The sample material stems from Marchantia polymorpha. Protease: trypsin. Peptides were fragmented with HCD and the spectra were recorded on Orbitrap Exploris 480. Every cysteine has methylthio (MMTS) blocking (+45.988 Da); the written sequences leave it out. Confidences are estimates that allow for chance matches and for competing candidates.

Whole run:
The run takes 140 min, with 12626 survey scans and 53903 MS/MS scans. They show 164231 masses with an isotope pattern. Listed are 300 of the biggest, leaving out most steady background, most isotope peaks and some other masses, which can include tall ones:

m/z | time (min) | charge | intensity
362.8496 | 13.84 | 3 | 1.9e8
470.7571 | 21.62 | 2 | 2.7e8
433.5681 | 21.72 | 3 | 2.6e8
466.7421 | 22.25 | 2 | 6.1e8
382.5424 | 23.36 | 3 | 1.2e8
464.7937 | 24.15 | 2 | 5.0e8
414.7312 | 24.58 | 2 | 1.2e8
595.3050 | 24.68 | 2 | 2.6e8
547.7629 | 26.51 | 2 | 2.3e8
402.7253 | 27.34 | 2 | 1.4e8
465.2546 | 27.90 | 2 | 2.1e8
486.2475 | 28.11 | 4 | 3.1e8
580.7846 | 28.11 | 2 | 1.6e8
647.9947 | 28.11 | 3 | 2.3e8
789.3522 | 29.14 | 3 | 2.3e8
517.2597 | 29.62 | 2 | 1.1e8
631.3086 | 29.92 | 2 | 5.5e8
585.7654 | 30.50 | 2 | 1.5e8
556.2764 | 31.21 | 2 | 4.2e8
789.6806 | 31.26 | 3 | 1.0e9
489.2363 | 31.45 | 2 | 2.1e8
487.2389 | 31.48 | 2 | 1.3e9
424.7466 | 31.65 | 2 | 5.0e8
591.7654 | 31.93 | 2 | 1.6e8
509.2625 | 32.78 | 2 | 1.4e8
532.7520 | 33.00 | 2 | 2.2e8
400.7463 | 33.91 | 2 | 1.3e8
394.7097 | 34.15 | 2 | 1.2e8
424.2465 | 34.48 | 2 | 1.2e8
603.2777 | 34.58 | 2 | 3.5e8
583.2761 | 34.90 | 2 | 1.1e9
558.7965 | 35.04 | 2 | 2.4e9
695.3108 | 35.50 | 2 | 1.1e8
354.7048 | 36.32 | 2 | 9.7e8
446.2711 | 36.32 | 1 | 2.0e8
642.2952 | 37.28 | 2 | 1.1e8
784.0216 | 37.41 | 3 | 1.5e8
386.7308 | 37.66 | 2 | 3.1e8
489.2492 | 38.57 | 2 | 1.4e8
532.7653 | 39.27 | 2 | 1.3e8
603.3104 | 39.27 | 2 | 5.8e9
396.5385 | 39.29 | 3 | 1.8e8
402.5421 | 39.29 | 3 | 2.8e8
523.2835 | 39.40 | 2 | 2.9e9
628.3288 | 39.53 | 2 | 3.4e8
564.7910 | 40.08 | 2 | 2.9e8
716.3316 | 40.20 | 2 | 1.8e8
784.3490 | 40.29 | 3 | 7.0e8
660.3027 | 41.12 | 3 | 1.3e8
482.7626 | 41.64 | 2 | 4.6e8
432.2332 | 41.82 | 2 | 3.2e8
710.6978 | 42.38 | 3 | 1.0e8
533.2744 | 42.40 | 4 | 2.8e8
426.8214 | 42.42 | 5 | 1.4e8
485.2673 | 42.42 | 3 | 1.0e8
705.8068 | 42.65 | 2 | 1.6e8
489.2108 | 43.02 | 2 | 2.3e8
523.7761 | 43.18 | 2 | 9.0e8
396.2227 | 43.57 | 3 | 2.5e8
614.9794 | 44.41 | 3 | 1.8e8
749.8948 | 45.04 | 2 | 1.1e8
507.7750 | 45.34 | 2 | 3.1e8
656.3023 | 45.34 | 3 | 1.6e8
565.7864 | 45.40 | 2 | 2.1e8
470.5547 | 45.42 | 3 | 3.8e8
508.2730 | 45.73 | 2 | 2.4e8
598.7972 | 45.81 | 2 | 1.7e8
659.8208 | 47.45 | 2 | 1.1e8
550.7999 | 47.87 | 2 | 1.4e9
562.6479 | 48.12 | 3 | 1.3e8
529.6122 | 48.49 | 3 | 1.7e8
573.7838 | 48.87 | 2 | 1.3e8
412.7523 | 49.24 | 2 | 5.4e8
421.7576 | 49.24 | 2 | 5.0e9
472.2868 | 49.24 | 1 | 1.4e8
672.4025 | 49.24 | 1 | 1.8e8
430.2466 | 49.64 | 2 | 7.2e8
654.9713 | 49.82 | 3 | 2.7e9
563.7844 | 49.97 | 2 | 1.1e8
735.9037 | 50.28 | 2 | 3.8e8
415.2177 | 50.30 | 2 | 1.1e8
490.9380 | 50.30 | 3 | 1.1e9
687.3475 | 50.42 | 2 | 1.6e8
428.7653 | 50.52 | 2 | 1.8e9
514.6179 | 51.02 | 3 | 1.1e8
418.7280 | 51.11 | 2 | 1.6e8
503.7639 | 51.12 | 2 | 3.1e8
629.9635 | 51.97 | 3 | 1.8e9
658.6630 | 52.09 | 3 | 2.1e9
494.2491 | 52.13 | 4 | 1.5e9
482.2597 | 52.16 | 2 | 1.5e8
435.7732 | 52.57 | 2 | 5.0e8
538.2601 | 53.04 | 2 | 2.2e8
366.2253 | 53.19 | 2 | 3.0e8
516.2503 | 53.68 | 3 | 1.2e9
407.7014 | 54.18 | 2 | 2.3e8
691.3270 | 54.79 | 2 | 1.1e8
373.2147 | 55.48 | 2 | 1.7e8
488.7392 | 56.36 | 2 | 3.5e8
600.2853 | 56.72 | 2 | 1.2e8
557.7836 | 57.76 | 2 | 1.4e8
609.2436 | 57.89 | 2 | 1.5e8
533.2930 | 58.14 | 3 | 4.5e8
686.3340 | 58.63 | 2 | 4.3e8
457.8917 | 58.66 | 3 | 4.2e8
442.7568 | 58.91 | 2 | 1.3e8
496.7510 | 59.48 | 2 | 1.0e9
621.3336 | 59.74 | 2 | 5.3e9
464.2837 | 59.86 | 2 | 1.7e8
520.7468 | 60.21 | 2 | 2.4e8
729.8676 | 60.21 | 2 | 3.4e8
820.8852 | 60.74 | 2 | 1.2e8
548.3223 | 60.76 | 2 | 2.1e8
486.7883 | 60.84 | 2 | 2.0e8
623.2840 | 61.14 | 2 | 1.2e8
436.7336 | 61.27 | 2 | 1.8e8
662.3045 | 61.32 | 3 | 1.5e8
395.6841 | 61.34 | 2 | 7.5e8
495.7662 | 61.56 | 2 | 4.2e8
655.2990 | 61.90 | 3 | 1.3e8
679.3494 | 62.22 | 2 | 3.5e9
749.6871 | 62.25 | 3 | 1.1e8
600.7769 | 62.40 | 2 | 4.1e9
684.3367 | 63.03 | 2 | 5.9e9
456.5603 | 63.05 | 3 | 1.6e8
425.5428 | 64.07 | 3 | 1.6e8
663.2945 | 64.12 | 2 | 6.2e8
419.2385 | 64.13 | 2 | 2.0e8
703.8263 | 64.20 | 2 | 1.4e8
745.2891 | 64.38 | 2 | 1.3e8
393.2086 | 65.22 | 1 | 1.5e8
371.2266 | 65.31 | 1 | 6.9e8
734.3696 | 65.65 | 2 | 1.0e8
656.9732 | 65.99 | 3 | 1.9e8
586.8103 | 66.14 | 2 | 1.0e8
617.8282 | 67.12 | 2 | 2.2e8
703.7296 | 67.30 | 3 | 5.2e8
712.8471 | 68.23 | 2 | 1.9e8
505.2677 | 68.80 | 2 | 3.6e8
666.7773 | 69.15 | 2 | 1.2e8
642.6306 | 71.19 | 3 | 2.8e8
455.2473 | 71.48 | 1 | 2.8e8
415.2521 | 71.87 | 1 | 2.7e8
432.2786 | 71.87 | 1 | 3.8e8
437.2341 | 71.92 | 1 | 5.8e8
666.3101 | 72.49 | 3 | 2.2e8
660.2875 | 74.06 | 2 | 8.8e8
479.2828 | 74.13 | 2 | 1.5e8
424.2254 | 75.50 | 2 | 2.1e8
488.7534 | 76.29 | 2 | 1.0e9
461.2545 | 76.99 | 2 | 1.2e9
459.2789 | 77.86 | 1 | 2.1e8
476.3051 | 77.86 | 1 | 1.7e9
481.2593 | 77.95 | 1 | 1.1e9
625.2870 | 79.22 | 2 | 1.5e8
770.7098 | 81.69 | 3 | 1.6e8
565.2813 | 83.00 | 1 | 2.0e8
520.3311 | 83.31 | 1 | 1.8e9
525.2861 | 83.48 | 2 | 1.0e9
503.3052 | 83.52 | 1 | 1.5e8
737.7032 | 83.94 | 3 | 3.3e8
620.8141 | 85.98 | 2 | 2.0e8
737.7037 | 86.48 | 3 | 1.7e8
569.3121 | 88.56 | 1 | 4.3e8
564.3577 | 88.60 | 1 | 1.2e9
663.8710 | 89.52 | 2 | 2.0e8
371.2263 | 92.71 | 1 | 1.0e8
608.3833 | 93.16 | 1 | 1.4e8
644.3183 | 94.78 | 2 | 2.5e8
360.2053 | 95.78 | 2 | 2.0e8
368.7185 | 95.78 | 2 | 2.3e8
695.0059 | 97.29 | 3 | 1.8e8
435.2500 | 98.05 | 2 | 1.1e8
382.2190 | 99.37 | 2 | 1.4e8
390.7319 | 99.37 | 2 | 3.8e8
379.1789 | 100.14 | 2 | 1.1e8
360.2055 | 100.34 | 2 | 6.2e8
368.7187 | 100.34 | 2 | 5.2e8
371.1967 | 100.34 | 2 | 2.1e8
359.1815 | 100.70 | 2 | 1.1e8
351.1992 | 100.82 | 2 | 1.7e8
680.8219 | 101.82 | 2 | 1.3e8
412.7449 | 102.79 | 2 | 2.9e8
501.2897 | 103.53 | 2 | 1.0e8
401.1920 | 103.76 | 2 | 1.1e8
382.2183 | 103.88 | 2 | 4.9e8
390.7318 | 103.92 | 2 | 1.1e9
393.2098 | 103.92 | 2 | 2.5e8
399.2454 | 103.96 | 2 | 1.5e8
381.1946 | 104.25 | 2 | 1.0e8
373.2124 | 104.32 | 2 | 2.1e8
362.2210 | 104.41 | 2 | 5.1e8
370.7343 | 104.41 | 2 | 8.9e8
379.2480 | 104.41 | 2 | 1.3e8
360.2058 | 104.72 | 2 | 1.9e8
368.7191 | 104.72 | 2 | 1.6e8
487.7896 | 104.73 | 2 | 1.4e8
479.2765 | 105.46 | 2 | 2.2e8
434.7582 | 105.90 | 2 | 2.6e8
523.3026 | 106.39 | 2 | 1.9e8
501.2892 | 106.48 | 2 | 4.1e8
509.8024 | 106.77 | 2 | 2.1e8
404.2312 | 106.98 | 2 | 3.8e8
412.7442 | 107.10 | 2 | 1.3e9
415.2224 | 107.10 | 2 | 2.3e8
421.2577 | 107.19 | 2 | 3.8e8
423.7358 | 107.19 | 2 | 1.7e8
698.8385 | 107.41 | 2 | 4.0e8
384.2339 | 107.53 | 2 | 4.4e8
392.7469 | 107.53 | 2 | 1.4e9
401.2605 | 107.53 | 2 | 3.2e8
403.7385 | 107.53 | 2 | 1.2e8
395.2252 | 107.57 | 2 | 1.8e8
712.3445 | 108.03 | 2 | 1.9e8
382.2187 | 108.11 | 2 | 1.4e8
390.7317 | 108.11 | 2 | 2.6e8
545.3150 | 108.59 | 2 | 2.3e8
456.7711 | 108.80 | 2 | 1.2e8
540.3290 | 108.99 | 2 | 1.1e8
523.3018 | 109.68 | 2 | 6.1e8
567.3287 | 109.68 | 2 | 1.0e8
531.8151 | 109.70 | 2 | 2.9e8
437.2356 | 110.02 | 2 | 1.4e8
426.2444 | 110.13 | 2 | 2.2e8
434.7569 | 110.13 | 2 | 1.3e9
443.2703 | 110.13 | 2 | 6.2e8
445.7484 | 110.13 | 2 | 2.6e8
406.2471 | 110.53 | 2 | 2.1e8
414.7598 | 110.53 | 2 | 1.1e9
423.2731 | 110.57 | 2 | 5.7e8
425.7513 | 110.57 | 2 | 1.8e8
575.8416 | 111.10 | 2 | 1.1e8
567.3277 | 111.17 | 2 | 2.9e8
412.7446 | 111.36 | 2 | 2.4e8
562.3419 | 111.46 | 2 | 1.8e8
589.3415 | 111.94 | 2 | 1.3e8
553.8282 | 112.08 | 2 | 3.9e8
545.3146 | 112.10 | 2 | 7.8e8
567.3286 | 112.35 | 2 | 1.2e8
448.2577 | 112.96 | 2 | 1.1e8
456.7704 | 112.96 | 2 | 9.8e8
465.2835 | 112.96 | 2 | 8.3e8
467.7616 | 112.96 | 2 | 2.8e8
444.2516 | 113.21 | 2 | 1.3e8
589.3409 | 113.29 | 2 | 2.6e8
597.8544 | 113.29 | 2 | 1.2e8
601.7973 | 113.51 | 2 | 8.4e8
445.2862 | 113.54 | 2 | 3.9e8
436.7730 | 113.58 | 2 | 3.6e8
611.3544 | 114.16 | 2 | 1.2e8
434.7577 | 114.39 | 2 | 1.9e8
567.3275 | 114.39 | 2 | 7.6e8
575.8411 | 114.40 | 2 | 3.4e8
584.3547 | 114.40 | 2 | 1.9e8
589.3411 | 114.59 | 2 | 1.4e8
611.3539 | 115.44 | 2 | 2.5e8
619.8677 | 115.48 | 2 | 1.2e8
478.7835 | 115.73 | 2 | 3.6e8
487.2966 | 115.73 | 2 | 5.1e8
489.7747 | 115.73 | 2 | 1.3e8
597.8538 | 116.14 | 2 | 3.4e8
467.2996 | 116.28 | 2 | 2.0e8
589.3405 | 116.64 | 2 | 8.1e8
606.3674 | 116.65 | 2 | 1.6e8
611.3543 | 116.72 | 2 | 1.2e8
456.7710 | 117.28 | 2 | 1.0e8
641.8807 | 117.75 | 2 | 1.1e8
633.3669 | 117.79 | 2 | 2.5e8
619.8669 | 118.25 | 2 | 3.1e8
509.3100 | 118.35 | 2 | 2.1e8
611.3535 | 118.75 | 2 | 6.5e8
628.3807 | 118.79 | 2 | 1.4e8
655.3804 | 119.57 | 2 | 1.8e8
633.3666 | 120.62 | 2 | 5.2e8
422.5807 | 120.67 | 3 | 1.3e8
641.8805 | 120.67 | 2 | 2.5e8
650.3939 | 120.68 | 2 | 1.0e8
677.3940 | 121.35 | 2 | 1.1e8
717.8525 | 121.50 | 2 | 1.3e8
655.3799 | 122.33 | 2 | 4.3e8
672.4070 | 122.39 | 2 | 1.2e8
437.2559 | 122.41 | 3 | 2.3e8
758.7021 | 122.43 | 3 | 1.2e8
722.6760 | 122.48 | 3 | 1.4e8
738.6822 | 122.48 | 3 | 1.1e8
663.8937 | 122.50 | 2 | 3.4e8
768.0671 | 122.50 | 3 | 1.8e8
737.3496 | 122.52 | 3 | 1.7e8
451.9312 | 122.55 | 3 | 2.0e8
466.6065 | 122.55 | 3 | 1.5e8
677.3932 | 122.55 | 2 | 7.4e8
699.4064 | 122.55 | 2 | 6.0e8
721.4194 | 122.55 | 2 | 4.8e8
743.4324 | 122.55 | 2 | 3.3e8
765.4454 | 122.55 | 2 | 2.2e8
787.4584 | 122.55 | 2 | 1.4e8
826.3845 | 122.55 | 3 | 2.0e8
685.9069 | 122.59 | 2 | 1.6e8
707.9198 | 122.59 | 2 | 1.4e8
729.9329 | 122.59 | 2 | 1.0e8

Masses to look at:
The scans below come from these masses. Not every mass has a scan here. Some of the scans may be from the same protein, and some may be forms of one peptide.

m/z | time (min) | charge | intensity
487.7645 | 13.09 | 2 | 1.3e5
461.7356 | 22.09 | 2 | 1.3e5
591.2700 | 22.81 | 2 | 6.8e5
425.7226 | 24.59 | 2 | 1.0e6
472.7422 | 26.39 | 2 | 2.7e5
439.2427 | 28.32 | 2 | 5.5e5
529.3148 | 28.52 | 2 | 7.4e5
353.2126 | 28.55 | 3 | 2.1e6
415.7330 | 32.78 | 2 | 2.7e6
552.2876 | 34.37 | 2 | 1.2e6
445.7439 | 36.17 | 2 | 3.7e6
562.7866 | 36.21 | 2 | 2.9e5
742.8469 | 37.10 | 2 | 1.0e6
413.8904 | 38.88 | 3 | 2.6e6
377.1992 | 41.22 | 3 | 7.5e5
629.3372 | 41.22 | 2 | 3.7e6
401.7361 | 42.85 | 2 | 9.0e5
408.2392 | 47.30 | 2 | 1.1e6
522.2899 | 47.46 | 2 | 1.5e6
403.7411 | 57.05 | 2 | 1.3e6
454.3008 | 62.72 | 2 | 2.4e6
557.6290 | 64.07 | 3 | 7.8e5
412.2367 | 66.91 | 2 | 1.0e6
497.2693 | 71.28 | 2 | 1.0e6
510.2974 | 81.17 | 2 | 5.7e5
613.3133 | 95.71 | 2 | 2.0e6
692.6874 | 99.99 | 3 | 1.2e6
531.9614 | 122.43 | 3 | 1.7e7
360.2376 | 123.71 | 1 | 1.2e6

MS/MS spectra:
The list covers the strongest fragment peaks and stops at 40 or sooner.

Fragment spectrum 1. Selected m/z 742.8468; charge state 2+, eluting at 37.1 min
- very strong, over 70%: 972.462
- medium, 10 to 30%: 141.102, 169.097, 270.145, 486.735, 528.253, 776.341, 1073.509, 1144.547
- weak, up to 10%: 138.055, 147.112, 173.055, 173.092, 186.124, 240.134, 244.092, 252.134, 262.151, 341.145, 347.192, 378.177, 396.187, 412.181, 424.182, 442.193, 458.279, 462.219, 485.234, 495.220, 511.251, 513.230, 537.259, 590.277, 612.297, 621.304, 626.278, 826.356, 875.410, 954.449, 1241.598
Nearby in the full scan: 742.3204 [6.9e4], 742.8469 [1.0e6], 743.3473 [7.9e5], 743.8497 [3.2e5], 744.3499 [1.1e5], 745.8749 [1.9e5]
Hits:
1) GDAPATPVGEQDAEK, 99%
Source protein: SEC7 domain-containing protein (AXG93_2446s1170, A0A176W8N8)
Fragment ions: 141.102 (internal AP-CO), 147.112 (y1), 169.097 (internal AP), 173.055 (b2), 173.092 (internal AT), 240.134 (internal APA), 244.092 (b3), 252.134 (internal PAT-H2O), 270.145 (internal PAT), 341.145 (b4), 347.192 (y3), 412.181 (b5), 462.219 (y4), 485.234 (a6), 486.735 (y9²⁺), 495.220 (b6-H2O), 511.251 (internal PVGEQ), 513.230 (b6), 528.253 (y10-H2O²⁺), 537.259 (y10²⁺), 590.277 (y5), 612.297 (y12-H2O²⁺), 621.304 (y12²⁺), 626.278 (internal PVGEQD), 776.341 (y7), 875.410 (y8), 954.449 (y9-H2O), 972.462 (y9), 1073.509 (y10), 1144.547 (y11), 1241.598 (y12)

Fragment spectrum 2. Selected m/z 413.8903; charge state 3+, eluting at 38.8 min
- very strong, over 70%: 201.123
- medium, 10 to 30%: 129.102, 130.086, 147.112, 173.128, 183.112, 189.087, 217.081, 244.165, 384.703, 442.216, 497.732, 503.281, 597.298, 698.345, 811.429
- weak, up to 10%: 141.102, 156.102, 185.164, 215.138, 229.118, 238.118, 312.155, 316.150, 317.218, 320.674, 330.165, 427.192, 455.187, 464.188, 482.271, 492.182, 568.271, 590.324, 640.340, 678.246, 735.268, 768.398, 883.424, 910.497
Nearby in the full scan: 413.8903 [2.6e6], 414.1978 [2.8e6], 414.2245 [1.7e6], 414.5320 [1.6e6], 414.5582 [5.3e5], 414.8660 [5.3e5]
Hits:
1) LSEVLTDTHPK, 99%
Source protein: TOG domain-containing protein (Mp_6g12110, A0AAF6BR48)
Fragment ions: 129.102 (y1-H2O), 130.086 (y1-NH3), 147.112 (y1), 173.128 (a2), 183.112 (b2-H2O), 189.087 (internal SE-CO), 201.123 (b2), 215.138 (internal LT), 217.081 (internal SE), 229.118 (internal EV), 244.165 (y2), 312.155 (b3-H2O), 316.150 (internal SEV), 330.165 (b3), 455.187 (internal TDTH), 482.271 (y4), 597.298 (y5), 698.345 (y6), 811.429 (y7), 910.497 (y8)

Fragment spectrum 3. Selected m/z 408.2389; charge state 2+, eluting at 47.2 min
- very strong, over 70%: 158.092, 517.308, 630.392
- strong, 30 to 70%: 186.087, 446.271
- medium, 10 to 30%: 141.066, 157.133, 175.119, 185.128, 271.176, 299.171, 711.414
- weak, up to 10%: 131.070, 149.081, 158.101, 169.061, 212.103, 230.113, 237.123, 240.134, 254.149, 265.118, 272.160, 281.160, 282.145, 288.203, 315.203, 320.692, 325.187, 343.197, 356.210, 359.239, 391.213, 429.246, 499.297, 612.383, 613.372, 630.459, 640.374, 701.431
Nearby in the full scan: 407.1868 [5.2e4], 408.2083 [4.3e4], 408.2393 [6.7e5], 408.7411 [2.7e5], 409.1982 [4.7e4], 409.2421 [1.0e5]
Hits:
1) NALASALR, 99%
Source protein: non-specific serine/threonine protein kinase (AXG93_3873s1330, A0A176VKU9)
Fragment ions: 157.133 (internal AL-CO), 158.092 (a2), 169.061 (b2-NH3), 175.119 (y1), 185.128 (internal AL), 186.087 (b2), 212.103 (internal ASA-H2O), 230.113 (internal ASA), 254.149 (internal LAS-H2O), 271.176 (a3), 272.160 (internal LAS), 281.160 (b3-H2O), 282.145 (b3-NH3), 288.203 (y2), 299.171 (b3), 343.197 (internal ALAS), 359.239 (y3), 429.246 (y4-NH3), 446.271 (y4), 499.297 (y5-H2O), 517.308 (y5), 612.383 (y6-H2O), 613.372 (y6-NH3), 630.392 (y6), 701.431 (y7)

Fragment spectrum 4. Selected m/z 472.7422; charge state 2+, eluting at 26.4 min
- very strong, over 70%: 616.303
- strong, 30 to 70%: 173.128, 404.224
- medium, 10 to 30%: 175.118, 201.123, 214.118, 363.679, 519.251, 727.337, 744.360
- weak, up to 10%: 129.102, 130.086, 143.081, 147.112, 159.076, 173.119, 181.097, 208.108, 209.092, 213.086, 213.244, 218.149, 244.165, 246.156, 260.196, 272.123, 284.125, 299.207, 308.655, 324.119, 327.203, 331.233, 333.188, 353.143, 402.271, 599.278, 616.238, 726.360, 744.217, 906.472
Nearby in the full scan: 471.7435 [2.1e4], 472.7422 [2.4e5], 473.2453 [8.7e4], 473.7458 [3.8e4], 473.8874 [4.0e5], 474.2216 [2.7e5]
Hits:
1) SLQPDASAR, 99%
Source protein: RRM domain-containing protein (AXG93_2016s1180, A0A176VWD4)
Fragment ions: 159.076 (internal AS), 173.128 (a2), 175.118 (y1), 201.123 (b2), 213.086 (internal PD), 246.156 (y2), 284.125 (internal PDA), 308.655 (y6²⁺), 333.188 (y3), 363.679 (y7-H2O²⁺), 404.224 (y4), 519.251 (y5), 599.278 (y6-NH3), 616.303 (y6), 727.337 (y7-NH3), 744.360 (y7)

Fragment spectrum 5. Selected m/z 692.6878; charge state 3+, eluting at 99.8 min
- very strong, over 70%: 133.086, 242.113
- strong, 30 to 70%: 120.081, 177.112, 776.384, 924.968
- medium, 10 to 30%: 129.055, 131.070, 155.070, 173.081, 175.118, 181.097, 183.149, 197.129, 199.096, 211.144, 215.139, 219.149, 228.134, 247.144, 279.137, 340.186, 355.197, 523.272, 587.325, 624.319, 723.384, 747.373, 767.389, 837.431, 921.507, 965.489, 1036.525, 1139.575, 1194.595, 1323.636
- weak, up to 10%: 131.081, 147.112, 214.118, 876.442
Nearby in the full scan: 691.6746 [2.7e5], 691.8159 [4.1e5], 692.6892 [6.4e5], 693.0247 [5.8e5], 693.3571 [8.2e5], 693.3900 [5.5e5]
Hits:
1) [+42.0106]-AQITSPLESAAQNVTTSSTK, 99%
Source protein: TOG domain-containing protein (Mp_6g12110, A0AAF6BR48)
Fragment ions: 147.112 (y1), 214.118 (a2), 242.113 (b2), 340.186 (internal PLE), 355.197 (b3), 523.272 (y5), 624.319 (y6), 723.384 (y7), 767.389 (y15²⁺), 837.431 (y8), 965.489 (y9), 1036.525 (y10), 1194.595 (y12), 1323.636 (y13)

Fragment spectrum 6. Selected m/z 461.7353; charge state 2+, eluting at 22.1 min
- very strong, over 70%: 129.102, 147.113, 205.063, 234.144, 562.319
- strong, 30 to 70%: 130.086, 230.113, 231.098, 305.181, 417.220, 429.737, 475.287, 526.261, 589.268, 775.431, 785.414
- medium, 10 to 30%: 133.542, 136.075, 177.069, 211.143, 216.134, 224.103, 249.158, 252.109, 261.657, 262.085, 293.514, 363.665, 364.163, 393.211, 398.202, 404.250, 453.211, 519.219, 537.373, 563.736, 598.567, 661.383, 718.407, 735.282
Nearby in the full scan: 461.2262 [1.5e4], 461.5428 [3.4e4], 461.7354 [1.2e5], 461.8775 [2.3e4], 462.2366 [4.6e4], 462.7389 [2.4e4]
Hits:
1) M[+15.9949]GGVSAAVSK, 99%
Source protein: ADP/ATP translocase (Mp_5g16750, A0AAF6BJ26)
Fragment ions: 129.102 (y1-H2O), 130.086 (y1-NH3), 147.113 (y1), 177.069 (a2), 205.063 (b2), 216.134 (y2-H2O), 230.113 (internal SAA), 234.144 (y2), 262.085 (b3), 404.250 (y4), 429.737 (parent-CH4SO²⁺), 475.287 (y5), 519.219 (b6), 526.261 (b7-CH4SO), 562.319 (y6), 661.383 (y7), 718.407 (y8), 775.431 (y9)

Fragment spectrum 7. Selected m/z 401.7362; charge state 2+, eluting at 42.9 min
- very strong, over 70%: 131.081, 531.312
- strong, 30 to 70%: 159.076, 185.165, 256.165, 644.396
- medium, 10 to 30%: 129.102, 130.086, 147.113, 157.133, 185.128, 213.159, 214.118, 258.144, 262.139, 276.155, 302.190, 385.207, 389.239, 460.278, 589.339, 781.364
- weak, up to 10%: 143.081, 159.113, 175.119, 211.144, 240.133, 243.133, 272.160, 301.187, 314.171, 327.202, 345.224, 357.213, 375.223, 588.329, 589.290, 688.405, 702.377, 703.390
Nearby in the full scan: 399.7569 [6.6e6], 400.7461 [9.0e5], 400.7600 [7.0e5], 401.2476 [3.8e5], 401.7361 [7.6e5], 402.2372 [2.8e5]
Hits:
1) SAIAALEK, 99%
Source protein: Exocyst component Exo84 C-terminal domain-containing protein (AXG93_2997s1250, A0A176VRM7)
Fragment ions: 129.102 (y1-H2O), 130.086 (y1-NH3), 131.081 (a2), 143.081 (internal AA), 147.113 (y1), 157.133 (internal AI-CO), 159.076 (b2), 185.128 (internal AI), 243.133 (internal LE), 256.165 (internal AIA), 258.144 (y2-H2O), 272.160 (b3), 276.155 (y2), 314.171 (internal ALE), 327.202 (internal AIAA), 385.207 (internal AALE), 389.239 (y3), 460.278 (y4), 531.312 (y5), 644.396 (y6)

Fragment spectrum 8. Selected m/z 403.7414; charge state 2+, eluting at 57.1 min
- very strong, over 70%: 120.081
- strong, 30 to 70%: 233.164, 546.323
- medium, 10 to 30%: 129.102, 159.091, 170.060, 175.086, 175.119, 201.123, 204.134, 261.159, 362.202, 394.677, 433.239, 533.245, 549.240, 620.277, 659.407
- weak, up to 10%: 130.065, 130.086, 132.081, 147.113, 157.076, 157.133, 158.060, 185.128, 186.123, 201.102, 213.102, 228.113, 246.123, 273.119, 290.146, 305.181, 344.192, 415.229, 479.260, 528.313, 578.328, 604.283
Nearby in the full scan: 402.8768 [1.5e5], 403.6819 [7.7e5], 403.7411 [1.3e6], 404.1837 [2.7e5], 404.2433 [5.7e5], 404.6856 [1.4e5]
Hits:
1) FLLAGTGK, 99%
Source protein: EamA domain-containing protein (AXG93_4773s1350, A0A176WLH9)
Fragment ions: 120.081 (imm(F)), 129.102 (y1-H2O), 130.086 (y1-NH3), 147.113 (y1), 157.133 (internal LA-CO), 185.128 (internal LA), 186.123 (y2-H2O), 204.134 (y2), 233.164 (a2), 261.159 (b2), 305.181 (y3), 344.192 (y4-H2O), 362.202 (y4), 415.229 (y5-H2O), 433.239 (y5), 528.313 (y6-H2O), 546.323 (y6), 659.407 (y7)

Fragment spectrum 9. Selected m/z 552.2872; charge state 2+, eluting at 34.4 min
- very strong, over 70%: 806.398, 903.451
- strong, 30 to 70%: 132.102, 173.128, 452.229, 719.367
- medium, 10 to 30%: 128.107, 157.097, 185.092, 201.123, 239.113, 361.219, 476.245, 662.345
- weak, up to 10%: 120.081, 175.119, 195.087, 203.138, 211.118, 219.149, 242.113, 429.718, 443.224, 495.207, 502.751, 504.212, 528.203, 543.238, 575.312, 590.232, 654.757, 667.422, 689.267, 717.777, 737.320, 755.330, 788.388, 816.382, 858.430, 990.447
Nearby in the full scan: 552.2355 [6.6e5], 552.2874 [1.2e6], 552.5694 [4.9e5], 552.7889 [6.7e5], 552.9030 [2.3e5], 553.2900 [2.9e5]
Hits:
1) VTPSGSVDVSR, 99%
Source protein: nicotinate-nucleotide diphosphorylase (carboxylating) (AXG93_3036s1260, A0A176W7N6)
Fragment ions: 157.097 (internal PS-CO), 173.128 (a2), 175.119 (y1), 185.092 (internal PS), 201.123 (b2), 242.113 (internal PSG), 361.219 (y3), 443.224 (y9-H2O²⁺), 452.229 (y9²⁺), 476.245 (y4), 502.751 (y10²⁺), 543.238 (internal PSGSVD), 575.312 (y5), 662.345 (y6), 719.367 (y7), 788.388 (y8-H2O), 806.398 (y8), 903.451 (y9)

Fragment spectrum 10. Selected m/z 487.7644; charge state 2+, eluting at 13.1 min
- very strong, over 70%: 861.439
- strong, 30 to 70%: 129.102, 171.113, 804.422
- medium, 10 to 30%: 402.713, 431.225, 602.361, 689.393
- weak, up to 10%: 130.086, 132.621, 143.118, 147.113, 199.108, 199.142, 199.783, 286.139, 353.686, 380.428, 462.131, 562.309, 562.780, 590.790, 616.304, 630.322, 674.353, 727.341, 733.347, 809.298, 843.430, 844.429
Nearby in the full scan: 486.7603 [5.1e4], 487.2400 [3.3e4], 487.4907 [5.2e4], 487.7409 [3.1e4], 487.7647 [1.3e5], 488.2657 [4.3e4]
Hits:
1) LGDSTRPTK, 99%
Source protein: Protein kinase domain-containing protein (AXG93_2912s1380, A0A176WFX3)
Fragment ions: 129.102 (y1-H2O), 130.086 (y1-NH3), 143.118 (a2), 147.113 (y1), 171.113 (b2), 199.108 (internal PT), 286.139 (b3), 402.713 (y7²⁺), 431.225 (y8²⁺), 602.361 (y5), 630.322 (b6), 689.393 (y6), 804.422 (y7), 843.430 (y8-H2O), 861.439 (y8)

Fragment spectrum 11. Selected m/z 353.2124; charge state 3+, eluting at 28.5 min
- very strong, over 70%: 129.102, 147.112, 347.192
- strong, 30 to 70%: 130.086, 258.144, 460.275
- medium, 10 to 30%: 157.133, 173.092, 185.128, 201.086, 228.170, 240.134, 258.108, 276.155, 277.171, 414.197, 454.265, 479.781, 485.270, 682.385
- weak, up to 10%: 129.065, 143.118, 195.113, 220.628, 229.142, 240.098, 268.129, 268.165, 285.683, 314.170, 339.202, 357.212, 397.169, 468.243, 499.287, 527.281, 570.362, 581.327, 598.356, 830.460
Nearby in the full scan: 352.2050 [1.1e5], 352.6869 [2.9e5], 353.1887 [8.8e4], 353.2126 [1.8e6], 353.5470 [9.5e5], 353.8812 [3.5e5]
Hits:
1) VKEQILAEK, 99%
Source protein: SEC7 domain-containing protein (AXG93_2446s1170, A0A176W8N8)
Fragment ions: 129.102 (y1-H2O), 130.086 (y1-NH3), 147.112 (y1), 157.133 (internal LA-CO), 173.092 (internal AE-CO), 185.128 (internal LA), 201.086 (internal AE), 228.170 (b2), 240.098 (internal EQ-H2O), 258.108 (internal EQ), 258.144 (y2-H2O), 276.155 (y2), 314.170 (internal LAE), 339.202 (b3-H2O), 347.192 (y3), 357.212 (b3), 460.275 (y4), 468.243 (b4-NH3), 479.781 (y8²⁺), 485.270 (b4), 499.287 (internal KEQI), 570.362 (a5), 581.327 (b5-NH3), 598.356 (b5), 830.460 (y7)

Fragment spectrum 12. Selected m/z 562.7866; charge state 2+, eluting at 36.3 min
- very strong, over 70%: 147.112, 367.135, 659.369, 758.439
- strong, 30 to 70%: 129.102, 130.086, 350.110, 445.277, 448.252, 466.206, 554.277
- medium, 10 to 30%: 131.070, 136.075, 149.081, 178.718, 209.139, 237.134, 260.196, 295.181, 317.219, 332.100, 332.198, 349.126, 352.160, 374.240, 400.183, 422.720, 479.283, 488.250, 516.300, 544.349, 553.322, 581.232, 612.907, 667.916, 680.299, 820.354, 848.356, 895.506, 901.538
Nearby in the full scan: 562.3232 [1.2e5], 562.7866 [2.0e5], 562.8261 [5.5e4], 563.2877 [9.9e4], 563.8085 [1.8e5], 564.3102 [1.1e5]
Hits:
1) DNHVDVAGGIK, 99%
Source protein: nicotinate-nucleotide diphosphorylase (carboxylating) (AXG93_3036s1260, A0A176W7N6)
Fragment ions: 129.102 (y1-H2O), 130.086 (y1-NH3), 147.112 (y1), 209.139 (internal HV-CO), 237.134 (internal HV), 260.196 (y2), 317.219 (y3), 349.126 (b3-H2O), 350.110 (b3-NH3), 352.160 (internal HVD), 367.135 (b3), 374.240 (y4), 445.277 (y5), 448.252 (y9²⁺), 466.206 (b4), 544.349 (y6), 554.277 (parent-NH3²⁺), 581.232 (b5), 659.369 (y7), 680.299 (b6), 758.439 (y8), 848.356 (b9-NH3), 895.506 (y9)

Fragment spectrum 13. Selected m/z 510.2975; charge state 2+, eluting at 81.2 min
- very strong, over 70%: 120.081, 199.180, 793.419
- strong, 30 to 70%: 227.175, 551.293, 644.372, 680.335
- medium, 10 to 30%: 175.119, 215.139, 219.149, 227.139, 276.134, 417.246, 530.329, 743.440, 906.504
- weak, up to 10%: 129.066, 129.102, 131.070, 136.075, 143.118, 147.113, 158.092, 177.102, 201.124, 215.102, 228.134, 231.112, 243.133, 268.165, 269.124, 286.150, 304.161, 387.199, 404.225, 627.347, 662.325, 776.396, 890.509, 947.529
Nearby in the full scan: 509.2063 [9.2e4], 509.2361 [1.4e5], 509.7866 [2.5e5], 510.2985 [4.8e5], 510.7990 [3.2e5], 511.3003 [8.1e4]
Hits:
1) LLLEFTQR, 99%
Source protein: mRNA decay factor PAT1 domain-containing protein (AXG93_1860s1070, A0A176VEC5)
Fragment ions: 120.081 (imm(F)), 158.092 (y1-NH3), 175.119 (y1), 199.180 (a2), 215.139 (internal LE-CO), 227.175 (b2), 243.133 (internal LE), 286.150 (y2-NH3), 387.199 (y3-NH3), 404.225 (y3), 551.293 (y4), 662.325 (y5-H2O), 680.335 (y5), 776.396 (y6-NH3), 793.419 (y6), 906.504 (y7)

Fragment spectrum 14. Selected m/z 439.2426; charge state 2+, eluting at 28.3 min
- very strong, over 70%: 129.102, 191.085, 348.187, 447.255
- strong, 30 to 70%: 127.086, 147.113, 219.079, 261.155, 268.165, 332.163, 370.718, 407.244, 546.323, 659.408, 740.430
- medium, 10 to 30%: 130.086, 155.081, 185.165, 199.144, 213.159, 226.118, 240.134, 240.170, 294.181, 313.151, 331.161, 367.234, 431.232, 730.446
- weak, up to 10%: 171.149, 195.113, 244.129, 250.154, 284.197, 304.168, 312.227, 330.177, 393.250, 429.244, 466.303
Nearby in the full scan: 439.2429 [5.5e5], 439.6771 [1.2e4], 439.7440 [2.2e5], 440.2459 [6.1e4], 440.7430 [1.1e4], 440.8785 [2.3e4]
Hits:
1) M[+15.9949]ALVVSNK, 99%
Source protein: SEC7 domain-containing protein (AXG93_2446s1170, A0A176W8N8)
Fragment ions: 129.102 (y1-H2O), 130.086 (y1-NH3), 147.113 (y1), 155.081 (b2-CH4SO), 171.149 (internal VV-CO), 185.165 (internal LV-CO), 191.085 (a2), 199.144 (internal VV), 213.159 (internal LV), 219.079 (b2), 244.129 (y2-NH3), 261.155 (y2), 268.165 (b3-CH4SO), 284.197 (internal ALV), 304.168 (a3), 312.227 (internal LVV), 330.177 (y3-H2O), 331.161 (y3-NH3), 332.163 (b3), 348.187 (y3), 367.234 (b4-CH4SO), 407.244 (parent-CH4SO²⁺), 429.244 (y4-H2O), 431.232 (b4), 447.255 (y4), 466.303 (b5-CH4SO), 546.323 (y5), 659.408 (y6), 730.446 (y7)

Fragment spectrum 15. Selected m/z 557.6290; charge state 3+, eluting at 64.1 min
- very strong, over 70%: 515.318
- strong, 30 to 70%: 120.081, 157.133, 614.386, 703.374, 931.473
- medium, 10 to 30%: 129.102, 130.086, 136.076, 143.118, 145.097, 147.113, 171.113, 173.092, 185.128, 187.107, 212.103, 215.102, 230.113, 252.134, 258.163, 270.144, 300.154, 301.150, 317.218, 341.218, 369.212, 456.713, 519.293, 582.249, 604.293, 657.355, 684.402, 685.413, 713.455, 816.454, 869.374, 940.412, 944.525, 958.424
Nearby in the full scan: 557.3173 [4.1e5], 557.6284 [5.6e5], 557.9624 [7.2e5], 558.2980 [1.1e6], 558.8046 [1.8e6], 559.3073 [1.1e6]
Hits:
1) LSHDEFGTAVVPTAVK, 90%
Source protein: TOG domain-containing protein (Mp_6g12110, A0AAF6BR48)
Fragment ions: 120.081 (imm(F)), 129.102 (y1-H2O), 130.086 (y1-NH3), 147.113 (y1), 212.103 (internal GTA-H2O), 230.113 (internal GTA), 252.134 (internal PTA-H2O), 258.163 (y5²⁺), 270.144 (internal PTA), 317.218 (y3), 369.212 (internal VPTA), 515.318 (y5), 582.249 (b5), 614.386 (y6), 713.455 (y7), 869.374 (b8-H2O), 940.412 (b9-H2O), 958.424 (b9)

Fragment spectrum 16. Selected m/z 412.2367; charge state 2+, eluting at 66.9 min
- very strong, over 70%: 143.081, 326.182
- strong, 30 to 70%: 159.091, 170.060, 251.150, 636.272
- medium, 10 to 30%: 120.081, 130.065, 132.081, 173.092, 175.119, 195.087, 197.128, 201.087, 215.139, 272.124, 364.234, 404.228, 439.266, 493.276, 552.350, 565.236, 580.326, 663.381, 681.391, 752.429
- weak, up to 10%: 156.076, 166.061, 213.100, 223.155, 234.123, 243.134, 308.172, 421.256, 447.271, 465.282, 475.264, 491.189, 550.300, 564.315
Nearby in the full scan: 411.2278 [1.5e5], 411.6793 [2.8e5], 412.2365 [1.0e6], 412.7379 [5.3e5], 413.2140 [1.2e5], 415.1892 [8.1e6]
Hits:
1) AAEILHGL, 99%
Source protein: ABC transporter domain-containing protein (AXG93_698s1310, A0A176VG92)
Fragment ions: 143.081 (b2), 272.124 (b3), 308.172 (y3-H2O), 326.182 (y3), 364.234 (internal ILH), 421.256 (y4-H2O), 439.266 (y4), 493.276 (internal EILH), 552.350 (y5), 663.381 (y6-H2O), 681.391 (y6), 752.429 (y7)

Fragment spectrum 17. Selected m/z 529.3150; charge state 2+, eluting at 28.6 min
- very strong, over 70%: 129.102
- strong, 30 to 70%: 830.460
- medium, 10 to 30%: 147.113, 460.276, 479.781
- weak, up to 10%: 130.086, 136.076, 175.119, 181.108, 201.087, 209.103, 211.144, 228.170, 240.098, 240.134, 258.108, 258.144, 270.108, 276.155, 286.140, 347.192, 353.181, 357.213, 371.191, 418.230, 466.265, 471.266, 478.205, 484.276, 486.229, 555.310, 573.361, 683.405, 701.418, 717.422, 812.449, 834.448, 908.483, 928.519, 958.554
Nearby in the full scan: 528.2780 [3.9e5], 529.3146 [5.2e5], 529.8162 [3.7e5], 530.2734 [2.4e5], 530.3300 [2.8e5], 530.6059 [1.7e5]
Same neutral mass as scan 11, in a different charge state and at about the same time. The peaks in common include that scan's b2, b3, y1, y2, y3, y4, y7 and y8²⁺.
Hits:
1) VKEQILAEK, 99%
Source protein: SEC7 domain-containing protein (AXG93_2446s1170, A0A176W8N8)
Fragment ions: 129.102 (y1-H2O), 130.086 (y1-NH3), 147.113 (y1), 201.087 (internal AE), 211.144 (b2-NH3), 228.170 (b2), 240.098 (internal EQ-H2O), 258.108 (internal EQ), 258.144 (y2-H2O), 276.155 (y2), 347.192 (y3), 353.181 (internal EQI-H2O), 357.213 (b3), 371.191 (internal EQI), 460.276 (y4), 471.266 (y8-NH3²⁺), 479.781 (y8²⁺), 484.276 (internal EQIL), 573.361 (y5), 683.405 (y6-H2O), 701.418 (y6), 812.449 (y7-H2O), 830.460 (y7), 958.554 (y8)

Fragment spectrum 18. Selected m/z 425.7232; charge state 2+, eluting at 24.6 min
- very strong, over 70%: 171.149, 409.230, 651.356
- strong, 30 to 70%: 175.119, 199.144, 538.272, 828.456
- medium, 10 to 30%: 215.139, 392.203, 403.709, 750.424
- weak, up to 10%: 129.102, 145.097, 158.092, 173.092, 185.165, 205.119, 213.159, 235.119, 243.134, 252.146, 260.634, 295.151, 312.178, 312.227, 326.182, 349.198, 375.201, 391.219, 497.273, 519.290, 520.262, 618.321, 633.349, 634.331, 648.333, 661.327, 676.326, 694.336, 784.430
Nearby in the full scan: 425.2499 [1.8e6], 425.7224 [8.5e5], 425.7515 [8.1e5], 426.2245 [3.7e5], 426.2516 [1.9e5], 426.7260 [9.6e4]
Hits: unknown
Several fragments fit a peptide of similar m/z: VVIEPHR, 2+, precursor 425.25. Ions: 175.119 (y1), 199.144 (b2), 312.178 (y2), 312.227 (b3), 409.230 (y3), 538.272 (y4), 651.356 (y5), 750.424 (y6)

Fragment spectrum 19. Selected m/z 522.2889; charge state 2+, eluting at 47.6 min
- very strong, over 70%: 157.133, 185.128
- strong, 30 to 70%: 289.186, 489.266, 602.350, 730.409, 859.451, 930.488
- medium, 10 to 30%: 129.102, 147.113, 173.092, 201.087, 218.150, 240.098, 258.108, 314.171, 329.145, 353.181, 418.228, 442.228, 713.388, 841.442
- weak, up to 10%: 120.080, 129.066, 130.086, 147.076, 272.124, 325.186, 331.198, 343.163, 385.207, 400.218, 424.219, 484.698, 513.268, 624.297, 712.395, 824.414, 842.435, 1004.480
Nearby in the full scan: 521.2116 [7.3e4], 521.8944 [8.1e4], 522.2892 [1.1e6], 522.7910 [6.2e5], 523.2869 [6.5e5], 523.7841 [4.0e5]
Hits:
1) LAEQLAEAAK, 99%
Source protein: Exocyst component Exo84 C-terminal domain-containing protein (AXG93_2997s1250, A0A176VRM7)
Fragment ions: 129.102 (y1-H2O), 130.086 (y1-NH3), 147.113 (y1), 157.133 (a2), 173.092 (internal AE-CO), 185.128 (b2), 201.087 (internal AE), 218.150 (y2), 240.098 (internal EQ-H2O), 258.108 (internal EQ), 272.124 (internal AEA), 289.186 (y3), 314.171 (b3), 329.145 (internal AEQ), 343.163 (internal AEAA), 385.207 (internal LAEA), 400.218 (y4-H2O), 418.228 (y4), 424.219 (b4-H2O), 442.228 (b4), 489.266 (y5), 602.350 (y6), 712.395 (y7-H2O), 713.388 (y7-NH3), 730.409 (y7), 841.442 (y8-H2O), 859.451 (y8), 930.488 (y9)

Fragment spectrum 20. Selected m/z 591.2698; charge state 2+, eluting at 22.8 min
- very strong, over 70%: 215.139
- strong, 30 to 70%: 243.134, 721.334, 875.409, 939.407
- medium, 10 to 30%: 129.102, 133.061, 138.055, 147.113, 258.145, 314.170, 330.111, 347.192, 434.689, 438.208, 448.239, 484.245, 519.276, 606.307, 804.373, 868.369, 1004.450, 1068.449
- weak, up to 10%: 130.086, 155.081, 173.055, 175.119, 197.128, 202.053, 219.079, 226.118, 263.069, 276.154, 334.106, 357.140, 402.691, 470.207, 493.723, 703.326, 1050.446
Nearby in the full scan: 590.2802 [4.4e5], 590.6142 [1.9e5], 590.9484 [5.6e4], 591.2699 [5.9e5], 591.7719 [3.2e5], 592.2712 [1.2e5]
Hits:
1) LEAM[+15.9949]DSATAEK, 99%
Source protein: ABC transporter domain-containing protein (AXG93_698s1310, A0A176VG92)
Fragment ions: 129.102 (y1-H2O), 130.086 (y1-NH3), 147.113 (y1), 215.139 (a2), 219.079 (internal AM[+15.9949]), 243.134 (b2), 258.145 (y2-H2O), 263.069 (internal M[+15.9949]D), 276.154 (y2), 314.170 (b3), 334.106 (internal AM[+15.9949]D), 347.192 (y3), 402.691 (y8-CH4SO²⁺), 434.689 (y8²⁺), 438.208 (y9-CH4SO²⁺), 448.239 (y4), 470.207 (y9²⁺), 519.276 (y5), 606.307 (y6), 703.326 (y7-H2O), 721.334 (y7), 804.373 (y8-CH4SO), 868.369 (y8), 875.409 (y9-CH4SO), 939.407 (y9), 1004.450 (y10-CH4SO), 1050.446 (y10-H2O), 1068.449 (y10)

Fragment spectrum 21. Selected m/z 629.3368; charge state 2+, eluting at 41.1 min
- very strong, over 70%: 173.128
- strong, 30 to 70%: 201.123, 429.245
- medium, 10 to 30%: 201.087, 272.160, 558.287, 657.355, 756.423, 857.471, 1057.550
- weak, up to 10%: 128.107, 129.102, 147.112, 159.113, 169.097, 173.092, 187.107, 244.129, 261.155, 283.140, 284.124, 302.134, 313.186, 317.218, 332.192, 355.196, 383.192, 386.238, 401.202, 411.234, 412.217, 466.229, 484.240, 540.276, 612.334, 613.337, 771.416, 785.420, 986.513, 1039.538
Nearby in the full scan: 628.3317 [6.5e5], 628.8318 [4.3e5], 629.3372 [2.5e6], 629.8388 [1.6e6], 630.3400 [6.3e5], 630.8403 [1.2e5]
Hits:
1) TVAETVVEPANK, 99%
Source protein: non-specific serine/threonine protein kinase (AXG93_3873s1330, A0A176VKU9)
Fragment ions: 129.102 (y1-H2O), 147.112 (y1), 169.097 (internal PA), 173.092 (internal AE-CO), 173.128 (a2), 201.087 (internal AE), 201.123 (b2), 244.129 (y2-NH3), 261.155 (y2), 272.160 (b3), 283.140 (internal PAN), 284.124 (internal AET-H2O), 302.134 (internal AET), 332.192 (y3), 383.192 (b4-H2O), 401.202 (b4), 411.234 (y4-H2O), 412.217 (y4-NH3), 429.245 (y4), 484.240 (b5-H2O), 540.276 (y5-H2O), 558.287 (y5), 657.355 (y6), 756.423 (y7), 857.471 (y8), 986.513 (y9), 1039.538 (y10-H2O), 1057.550 (y10)

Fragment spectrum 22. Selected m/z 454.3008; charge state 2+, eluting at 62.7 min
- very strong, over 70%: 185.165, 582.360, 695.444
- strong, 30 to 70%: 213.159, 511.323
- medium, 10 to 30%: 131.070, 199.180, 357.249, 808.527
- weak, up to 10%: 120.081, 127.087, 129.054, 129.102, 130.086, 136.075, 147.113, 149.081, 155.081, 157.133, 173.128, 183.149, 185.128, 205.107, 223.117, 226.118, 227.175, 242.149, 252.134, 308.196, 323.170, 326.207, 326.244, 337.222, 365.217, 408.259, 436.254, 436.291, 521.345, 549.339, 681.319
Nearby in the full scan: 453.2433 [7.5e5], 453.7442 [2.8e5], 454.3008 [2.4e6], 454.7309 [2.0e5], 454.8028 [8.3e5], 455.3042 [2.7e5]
Hits: no peptide assigned

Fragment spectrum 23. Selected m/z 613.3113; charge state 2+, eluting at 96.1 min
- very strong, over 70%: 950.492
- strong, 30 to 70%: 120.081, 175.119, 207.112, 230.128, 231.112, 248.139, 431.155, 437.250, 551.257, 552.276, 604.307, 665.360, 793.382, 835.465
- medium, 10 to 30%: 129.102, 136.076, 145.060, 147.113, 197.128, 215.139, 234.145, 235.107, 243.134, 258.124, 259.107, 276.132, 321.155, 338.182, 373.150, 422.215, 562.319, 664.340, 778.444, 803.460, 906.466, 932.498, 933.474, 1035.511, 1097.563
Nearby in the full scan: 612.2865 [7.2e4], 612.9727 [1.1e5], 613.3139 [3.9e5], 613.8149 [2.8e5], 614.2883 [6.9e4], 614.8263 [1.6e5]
Hits:
1) QFN[+0.9840]GLLDVYR, 99%
Source protein: ADP/ATP translocase (Mp_5g16750, A0AAF6BJ26)
Fragment ions: 120.081 (imm(F)), 136.076 (imm(Y)), 175.119 (y1), 248.139 (a2), 258.124 (b2-H2O), 259.107 (b2-NH3), 276.132 (b2), 321.155 (y2-NH3), 338.182 (y2), 373.150 (b3-H2O), 431.155 (b4-NH3), 437.250 (y3), 552.276 (y4), 604.307 (parent-H2O²⁺), 665.360 (y5), 778.444 (y6), 835.465 (y7), 933.474 (y8-NH3), 950.492 (y8), 1097.563 (y9)

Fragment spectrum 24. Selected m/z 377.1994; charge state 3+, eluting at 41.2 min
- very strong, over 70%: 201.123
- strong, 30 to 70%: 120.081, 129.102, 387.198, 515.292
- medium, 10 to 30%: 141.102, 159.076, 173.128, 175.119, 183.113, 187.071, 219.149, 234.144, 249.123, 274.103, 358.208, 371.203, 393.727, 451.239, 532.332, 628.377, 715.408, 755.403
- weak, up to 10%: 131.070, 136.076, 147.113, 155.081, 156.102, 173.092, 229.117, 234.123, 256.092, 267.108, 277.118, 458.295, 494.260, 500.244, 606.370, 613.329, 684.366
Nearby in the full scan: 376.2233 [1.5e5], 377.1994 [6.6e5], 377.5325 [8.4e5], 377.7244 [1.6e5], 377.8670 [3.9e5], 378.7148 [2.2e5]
Hits:
1) DLDASIKPDR, 99%
Source protein: TOG domain-containing protein (Mp_6g12110, A0AAF6BR48)
Fragment ions: 159.076 (internal AS), 175.119 (y1), 187.071 (internal DA), 201.123 (a2), 229.117 (b2), 256.092 (internal DAS-H2O), 274.103 (internal DAS), 358.208 (y6²⁺), 387.198 (y3), 393.727 (y7²⁺), 451.239 (y8²⁺), 515.292 (y4), 628.377 (y5), 715.408 (y6)
Looks chimeric with: VFEAALEHSK, 3+, precursor 377.53. Ions: 147.113 (y1), 234.144 (y2), 371.203 (y3), 500.244 (y4), 613.329 (y5), 684.366 (y6), 755.403 (y7)

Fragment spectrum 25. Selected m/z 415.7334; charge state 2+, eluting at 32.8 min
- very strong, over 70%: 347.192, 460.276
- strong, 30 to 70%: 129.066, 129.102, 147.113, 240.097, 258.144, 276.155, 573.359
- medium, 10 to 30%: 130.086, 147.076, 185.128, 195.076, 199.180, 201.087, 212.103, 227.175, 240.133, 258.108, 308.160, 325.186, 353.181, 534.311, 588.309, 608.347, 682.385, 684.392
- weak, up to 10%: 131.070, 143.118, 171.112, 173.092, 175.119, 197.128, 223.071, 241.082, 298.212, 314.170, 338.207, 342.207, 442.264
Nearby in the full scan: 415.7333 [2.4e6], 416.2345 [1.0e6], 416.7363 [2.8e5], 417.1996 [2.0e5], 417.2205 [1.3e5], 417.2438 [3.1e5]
Compared with scan 11, the neutral mass is about 227.16 Da lighter. Shared peaks include that scan's y1, y2, y3 and y4. Moved by the same mass: scan 11's b4 to 258.108 (b2 here).
Hits:
1) EQILAEK, 99%
Source protein: SEC7 domain-containing protein (AXG93_2446s1170, A0A176W8N8)
Fragment ions: 129.102 (y1-H2O), 130.086 (y1-NH3), 147.113 (y1), 173.092 (internal AE-CO), 185.128 (internal LA), 199.180 (internal IL-CO), 201.087 (internal AE), 227.175 (internal IL), 240.097 (b2-H2O), 241.082 (b2-NH3), 258.108 (b2), 258.144 (y2-H2O), 276.155 (y2), 298.212 (internal ILA), 314.170 (internal LAE), 342.207 (y6-H2O²⁺), 347.192 (y3), 353.181 (b3-H2O), 442.264 (y4-H2O), 460.276 (y4), 573.359 (y5), 684.392 (y6-NH3)

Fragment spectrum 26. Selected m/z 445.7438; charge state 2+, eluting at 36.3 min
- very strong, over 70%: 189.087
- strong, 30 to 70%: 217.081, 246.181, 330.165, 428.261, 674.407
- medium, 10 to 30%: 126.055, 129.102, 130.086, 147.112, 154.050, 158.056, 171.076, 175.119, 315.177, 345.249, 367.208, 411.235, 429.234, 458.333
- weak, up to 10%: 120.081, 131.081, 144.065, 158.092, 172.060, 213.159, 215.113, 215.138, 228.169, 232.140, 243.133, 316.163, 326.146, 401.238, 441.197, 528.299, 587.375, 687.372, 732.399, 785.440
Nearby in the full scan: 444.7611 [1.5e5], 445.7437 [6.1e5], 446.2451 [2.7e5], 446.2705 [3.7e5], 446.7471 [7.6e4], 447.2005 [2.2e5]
Hits:
1) SESELVVK, 99%
Source protein: non-specific serine/threonine protein kinase (AXG93_3873s1330, A0A176VKU9)
Fragment ions: 129.102 (y1-H2O), 130.086 (y1-NH3), 147.112 (y1), 189.087 (a2), 213.159 (internal LV), 215.138 (internal EL-CO), 217.081 (b2), 228.169 (y2-H2O), 243.133 (internal EL), 246.181 (y2), 330.165 (internal SEL), 345.249 (y3), 429.234 (internal SELV), 458.333 (y4), 587.375 (y5), 674.407 (y6), 785.440 (y7-H2O)

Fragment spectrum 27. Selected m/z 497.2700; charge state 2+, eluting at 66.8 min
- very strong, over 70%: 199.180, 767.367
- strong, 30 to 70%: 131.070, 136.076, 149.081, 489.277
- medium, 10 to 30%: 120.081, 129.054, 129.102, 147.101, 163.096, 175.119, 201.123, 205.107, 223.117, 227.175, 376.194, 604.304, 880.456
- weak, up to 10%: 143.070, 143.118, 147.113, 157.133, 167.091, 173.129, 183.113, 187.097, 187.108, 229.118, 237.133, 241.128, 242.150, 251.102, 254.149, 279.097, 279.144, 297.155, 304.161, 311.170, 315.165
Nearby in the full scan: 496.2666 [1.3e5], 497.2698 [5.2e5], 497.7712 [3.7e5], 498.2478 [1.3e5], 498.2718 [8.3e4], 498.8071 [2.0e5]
Hits:
1) LIYDLGSGR, 99%
Source protein: RRM domain-containing protein (AXG93_2016s1180, A0A176VWD4)
Fragment ions: 136.076 (imm(Y)), 175.119 (y1), 199.180 (a2), 201.123 (internal DL-CO), 227.175 (b2), 229.118 (internal DL), 251.102 (internal YD-CO), 279.097 (internal YD), 315.165 (internal LGSG), 376.194 (y4), 489.277 (y5), 604.304 (y6), 767.367 (y7), 880.456 (y8)

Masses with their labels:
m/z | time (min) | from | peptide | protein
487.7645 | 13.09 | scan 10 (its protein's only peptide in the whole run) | LGDSTRPTK | Protein kinase domain-containing protein (A0A176WFX3) (rests on one peptide)
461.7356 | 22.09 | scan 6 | M[+15.9949]GGVSAAVSK | ADP/ATP translocase (A0AAF6BJ26)
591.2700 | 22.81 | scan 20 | LEAM[+15.9949]DSATAEK | ABC transporter domain-containing protein (A0A176VG92)
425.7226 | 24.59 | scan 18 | no label | -
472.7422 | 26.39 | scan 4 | SLQPDASAR | RRM domain-containing protein (A0A176VWD4)
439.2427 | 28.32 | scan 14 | M[+15.9949]ALVVSNK | SEC7 domain-containing protein (A0A176W8N8)
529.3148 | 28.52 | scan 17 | VKEQILAEK | SEC7 domain-containing protein (A0A176W8N8)
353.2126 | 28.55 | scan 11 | VKEQILAEK | SEC7 domain-containing protein (A0A176W8N8)
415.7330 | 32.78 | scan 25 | EQILAEK | SEC7 domain-containing protein (A0A176W8N8)
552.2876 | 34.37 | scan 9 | VTPSGSVDVSR | nicotinate-nucleotide diphosphorylase (carboxylating) (A0A176W7N6)
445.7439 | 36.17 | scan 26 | SESELVVK | non-specific serine/threonine protein kinase (A0A176VKU9)
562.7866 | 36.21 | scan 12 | DNHVDVAGGIK | nicotinate-nucleotide diphosphorylase (carboxylating) (A0A176W7N6)
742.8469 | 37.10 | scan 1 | GDAPATPVGEQDAEK | SEC7 domain-containing protein (A0A176W8N8)
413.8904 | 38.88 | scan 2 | LSEVLTDTHPK | TOG domain-containing protein (A0AAF6BR48)
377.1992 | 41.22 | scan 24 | DLDASIKPDR | TOG domain-containing protein (A0AAF6BR48)
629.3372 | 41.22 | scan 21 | TVAETVVEPANK | non-specific serine/threonine protein kinase (A0A176VKU9)
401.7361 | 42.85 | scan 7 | SAIAALEK | Exocyst component Exo84 C-terminal domain-containing protein (A0A176VRM7)
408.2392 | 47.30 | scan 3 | NALASALR | non-specific serine/threonine protein kinase (A0A176VKU9)
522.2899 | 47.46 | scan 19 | LAEQLAEAAK | Exocyst component Exo84 C-terminal domain-containing protein (A0A176VRM7)
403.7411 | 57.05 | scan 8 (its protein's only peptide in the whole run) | FLLAGTGK | EamA domain-containing protein (A0A176WLH9) (rests on one peptide)
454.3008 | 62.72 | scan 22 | no label | -
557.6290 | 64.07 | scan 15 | LSHDEFGTAVVPTAVK | TOG domain-containing protein (A0AAF6BR48)
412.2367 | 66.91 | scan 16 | AAEILHGL | ABC transporter domain-containing protein (A0A176VG92)
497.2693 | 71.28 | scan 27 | LIYDLGSGR | RRM domain-containing protein (A0A176VWD4)
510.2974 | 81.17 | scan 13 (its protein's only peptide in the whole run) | LLLEFTQR | mRNA decay factor PAT1 domain-containing protein (A0A176VEC5) (rests on one peptide)
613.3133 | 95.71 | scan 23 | QFN[+0.9840]GLLDVYR | ADP/ATP translocase (A0AAF6BJ26)
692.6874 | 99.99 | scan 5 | [+42.0106]-AQITSPLESAAQNVTTSSTK | TOG domain-containing protein (A0AAF6BR48)
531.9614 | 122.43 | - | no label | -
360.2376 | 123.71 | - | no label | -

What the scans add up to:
- Scans 1, 11, 14, 17 and 25: 4 peptides of SEC7 domain-containing protein (AXG93_2446s1170, A0A176W8N8). These scans cover residues 330-337 and 1499-1522 of its 1523 residues.
- Scans 2, 5, 15 and 24: 4 peptides of TOG domain-containing protein (Mp_6g12110, A0AAF6BR48). These scans cover residues 2-21, 242-257, 951-960 and 1510-1520 of its 2631 residues.
- Scans 3, 21 and 26: 3 peptides of non-specific serine/threonine protein kinase (AXG93_3873s1330, A0A176VKU9). These scans cover residues 185-192, 548-555 and 563-574 of its 586 residues.
- Scans 4 and 27: 2 peptides of RRM domain-containing protein (AXG93_2016s1180, A0A176VWD4). These scans cover residues 296-304 and 348-356 of its 399 residues.
- Scans 6 and 23: 2 peptides of ADP/ATP translocase (Mp_5g16750, A0AAF6BJ26). These scans cover residues 93-102 and 235-244 of its 388 residues.
- Scans 7 and 19: 2 peptides of Exocyst component Exo84 C-terminal domain-containing protein (AXG93_2997s1250, A0A176VRM7). These scans cover residues 213-222 and 233-240 of its 784 residues.
- Scans 9 and 12: 2 peptides of nicotinate-nucleotide diphosphorylase (carboxylating) (AXG93_3036s1260, A0A176W7N6). These scans cover residues 378-388 and 442-452 of its 514 residues.
- Scans 16 and 20: 2 peptides of ABC transporter domain-containing protein (AXG93_698s1310, A0A176VG92). These scans cover residues 289-299 and 301-308 of its 702 residues.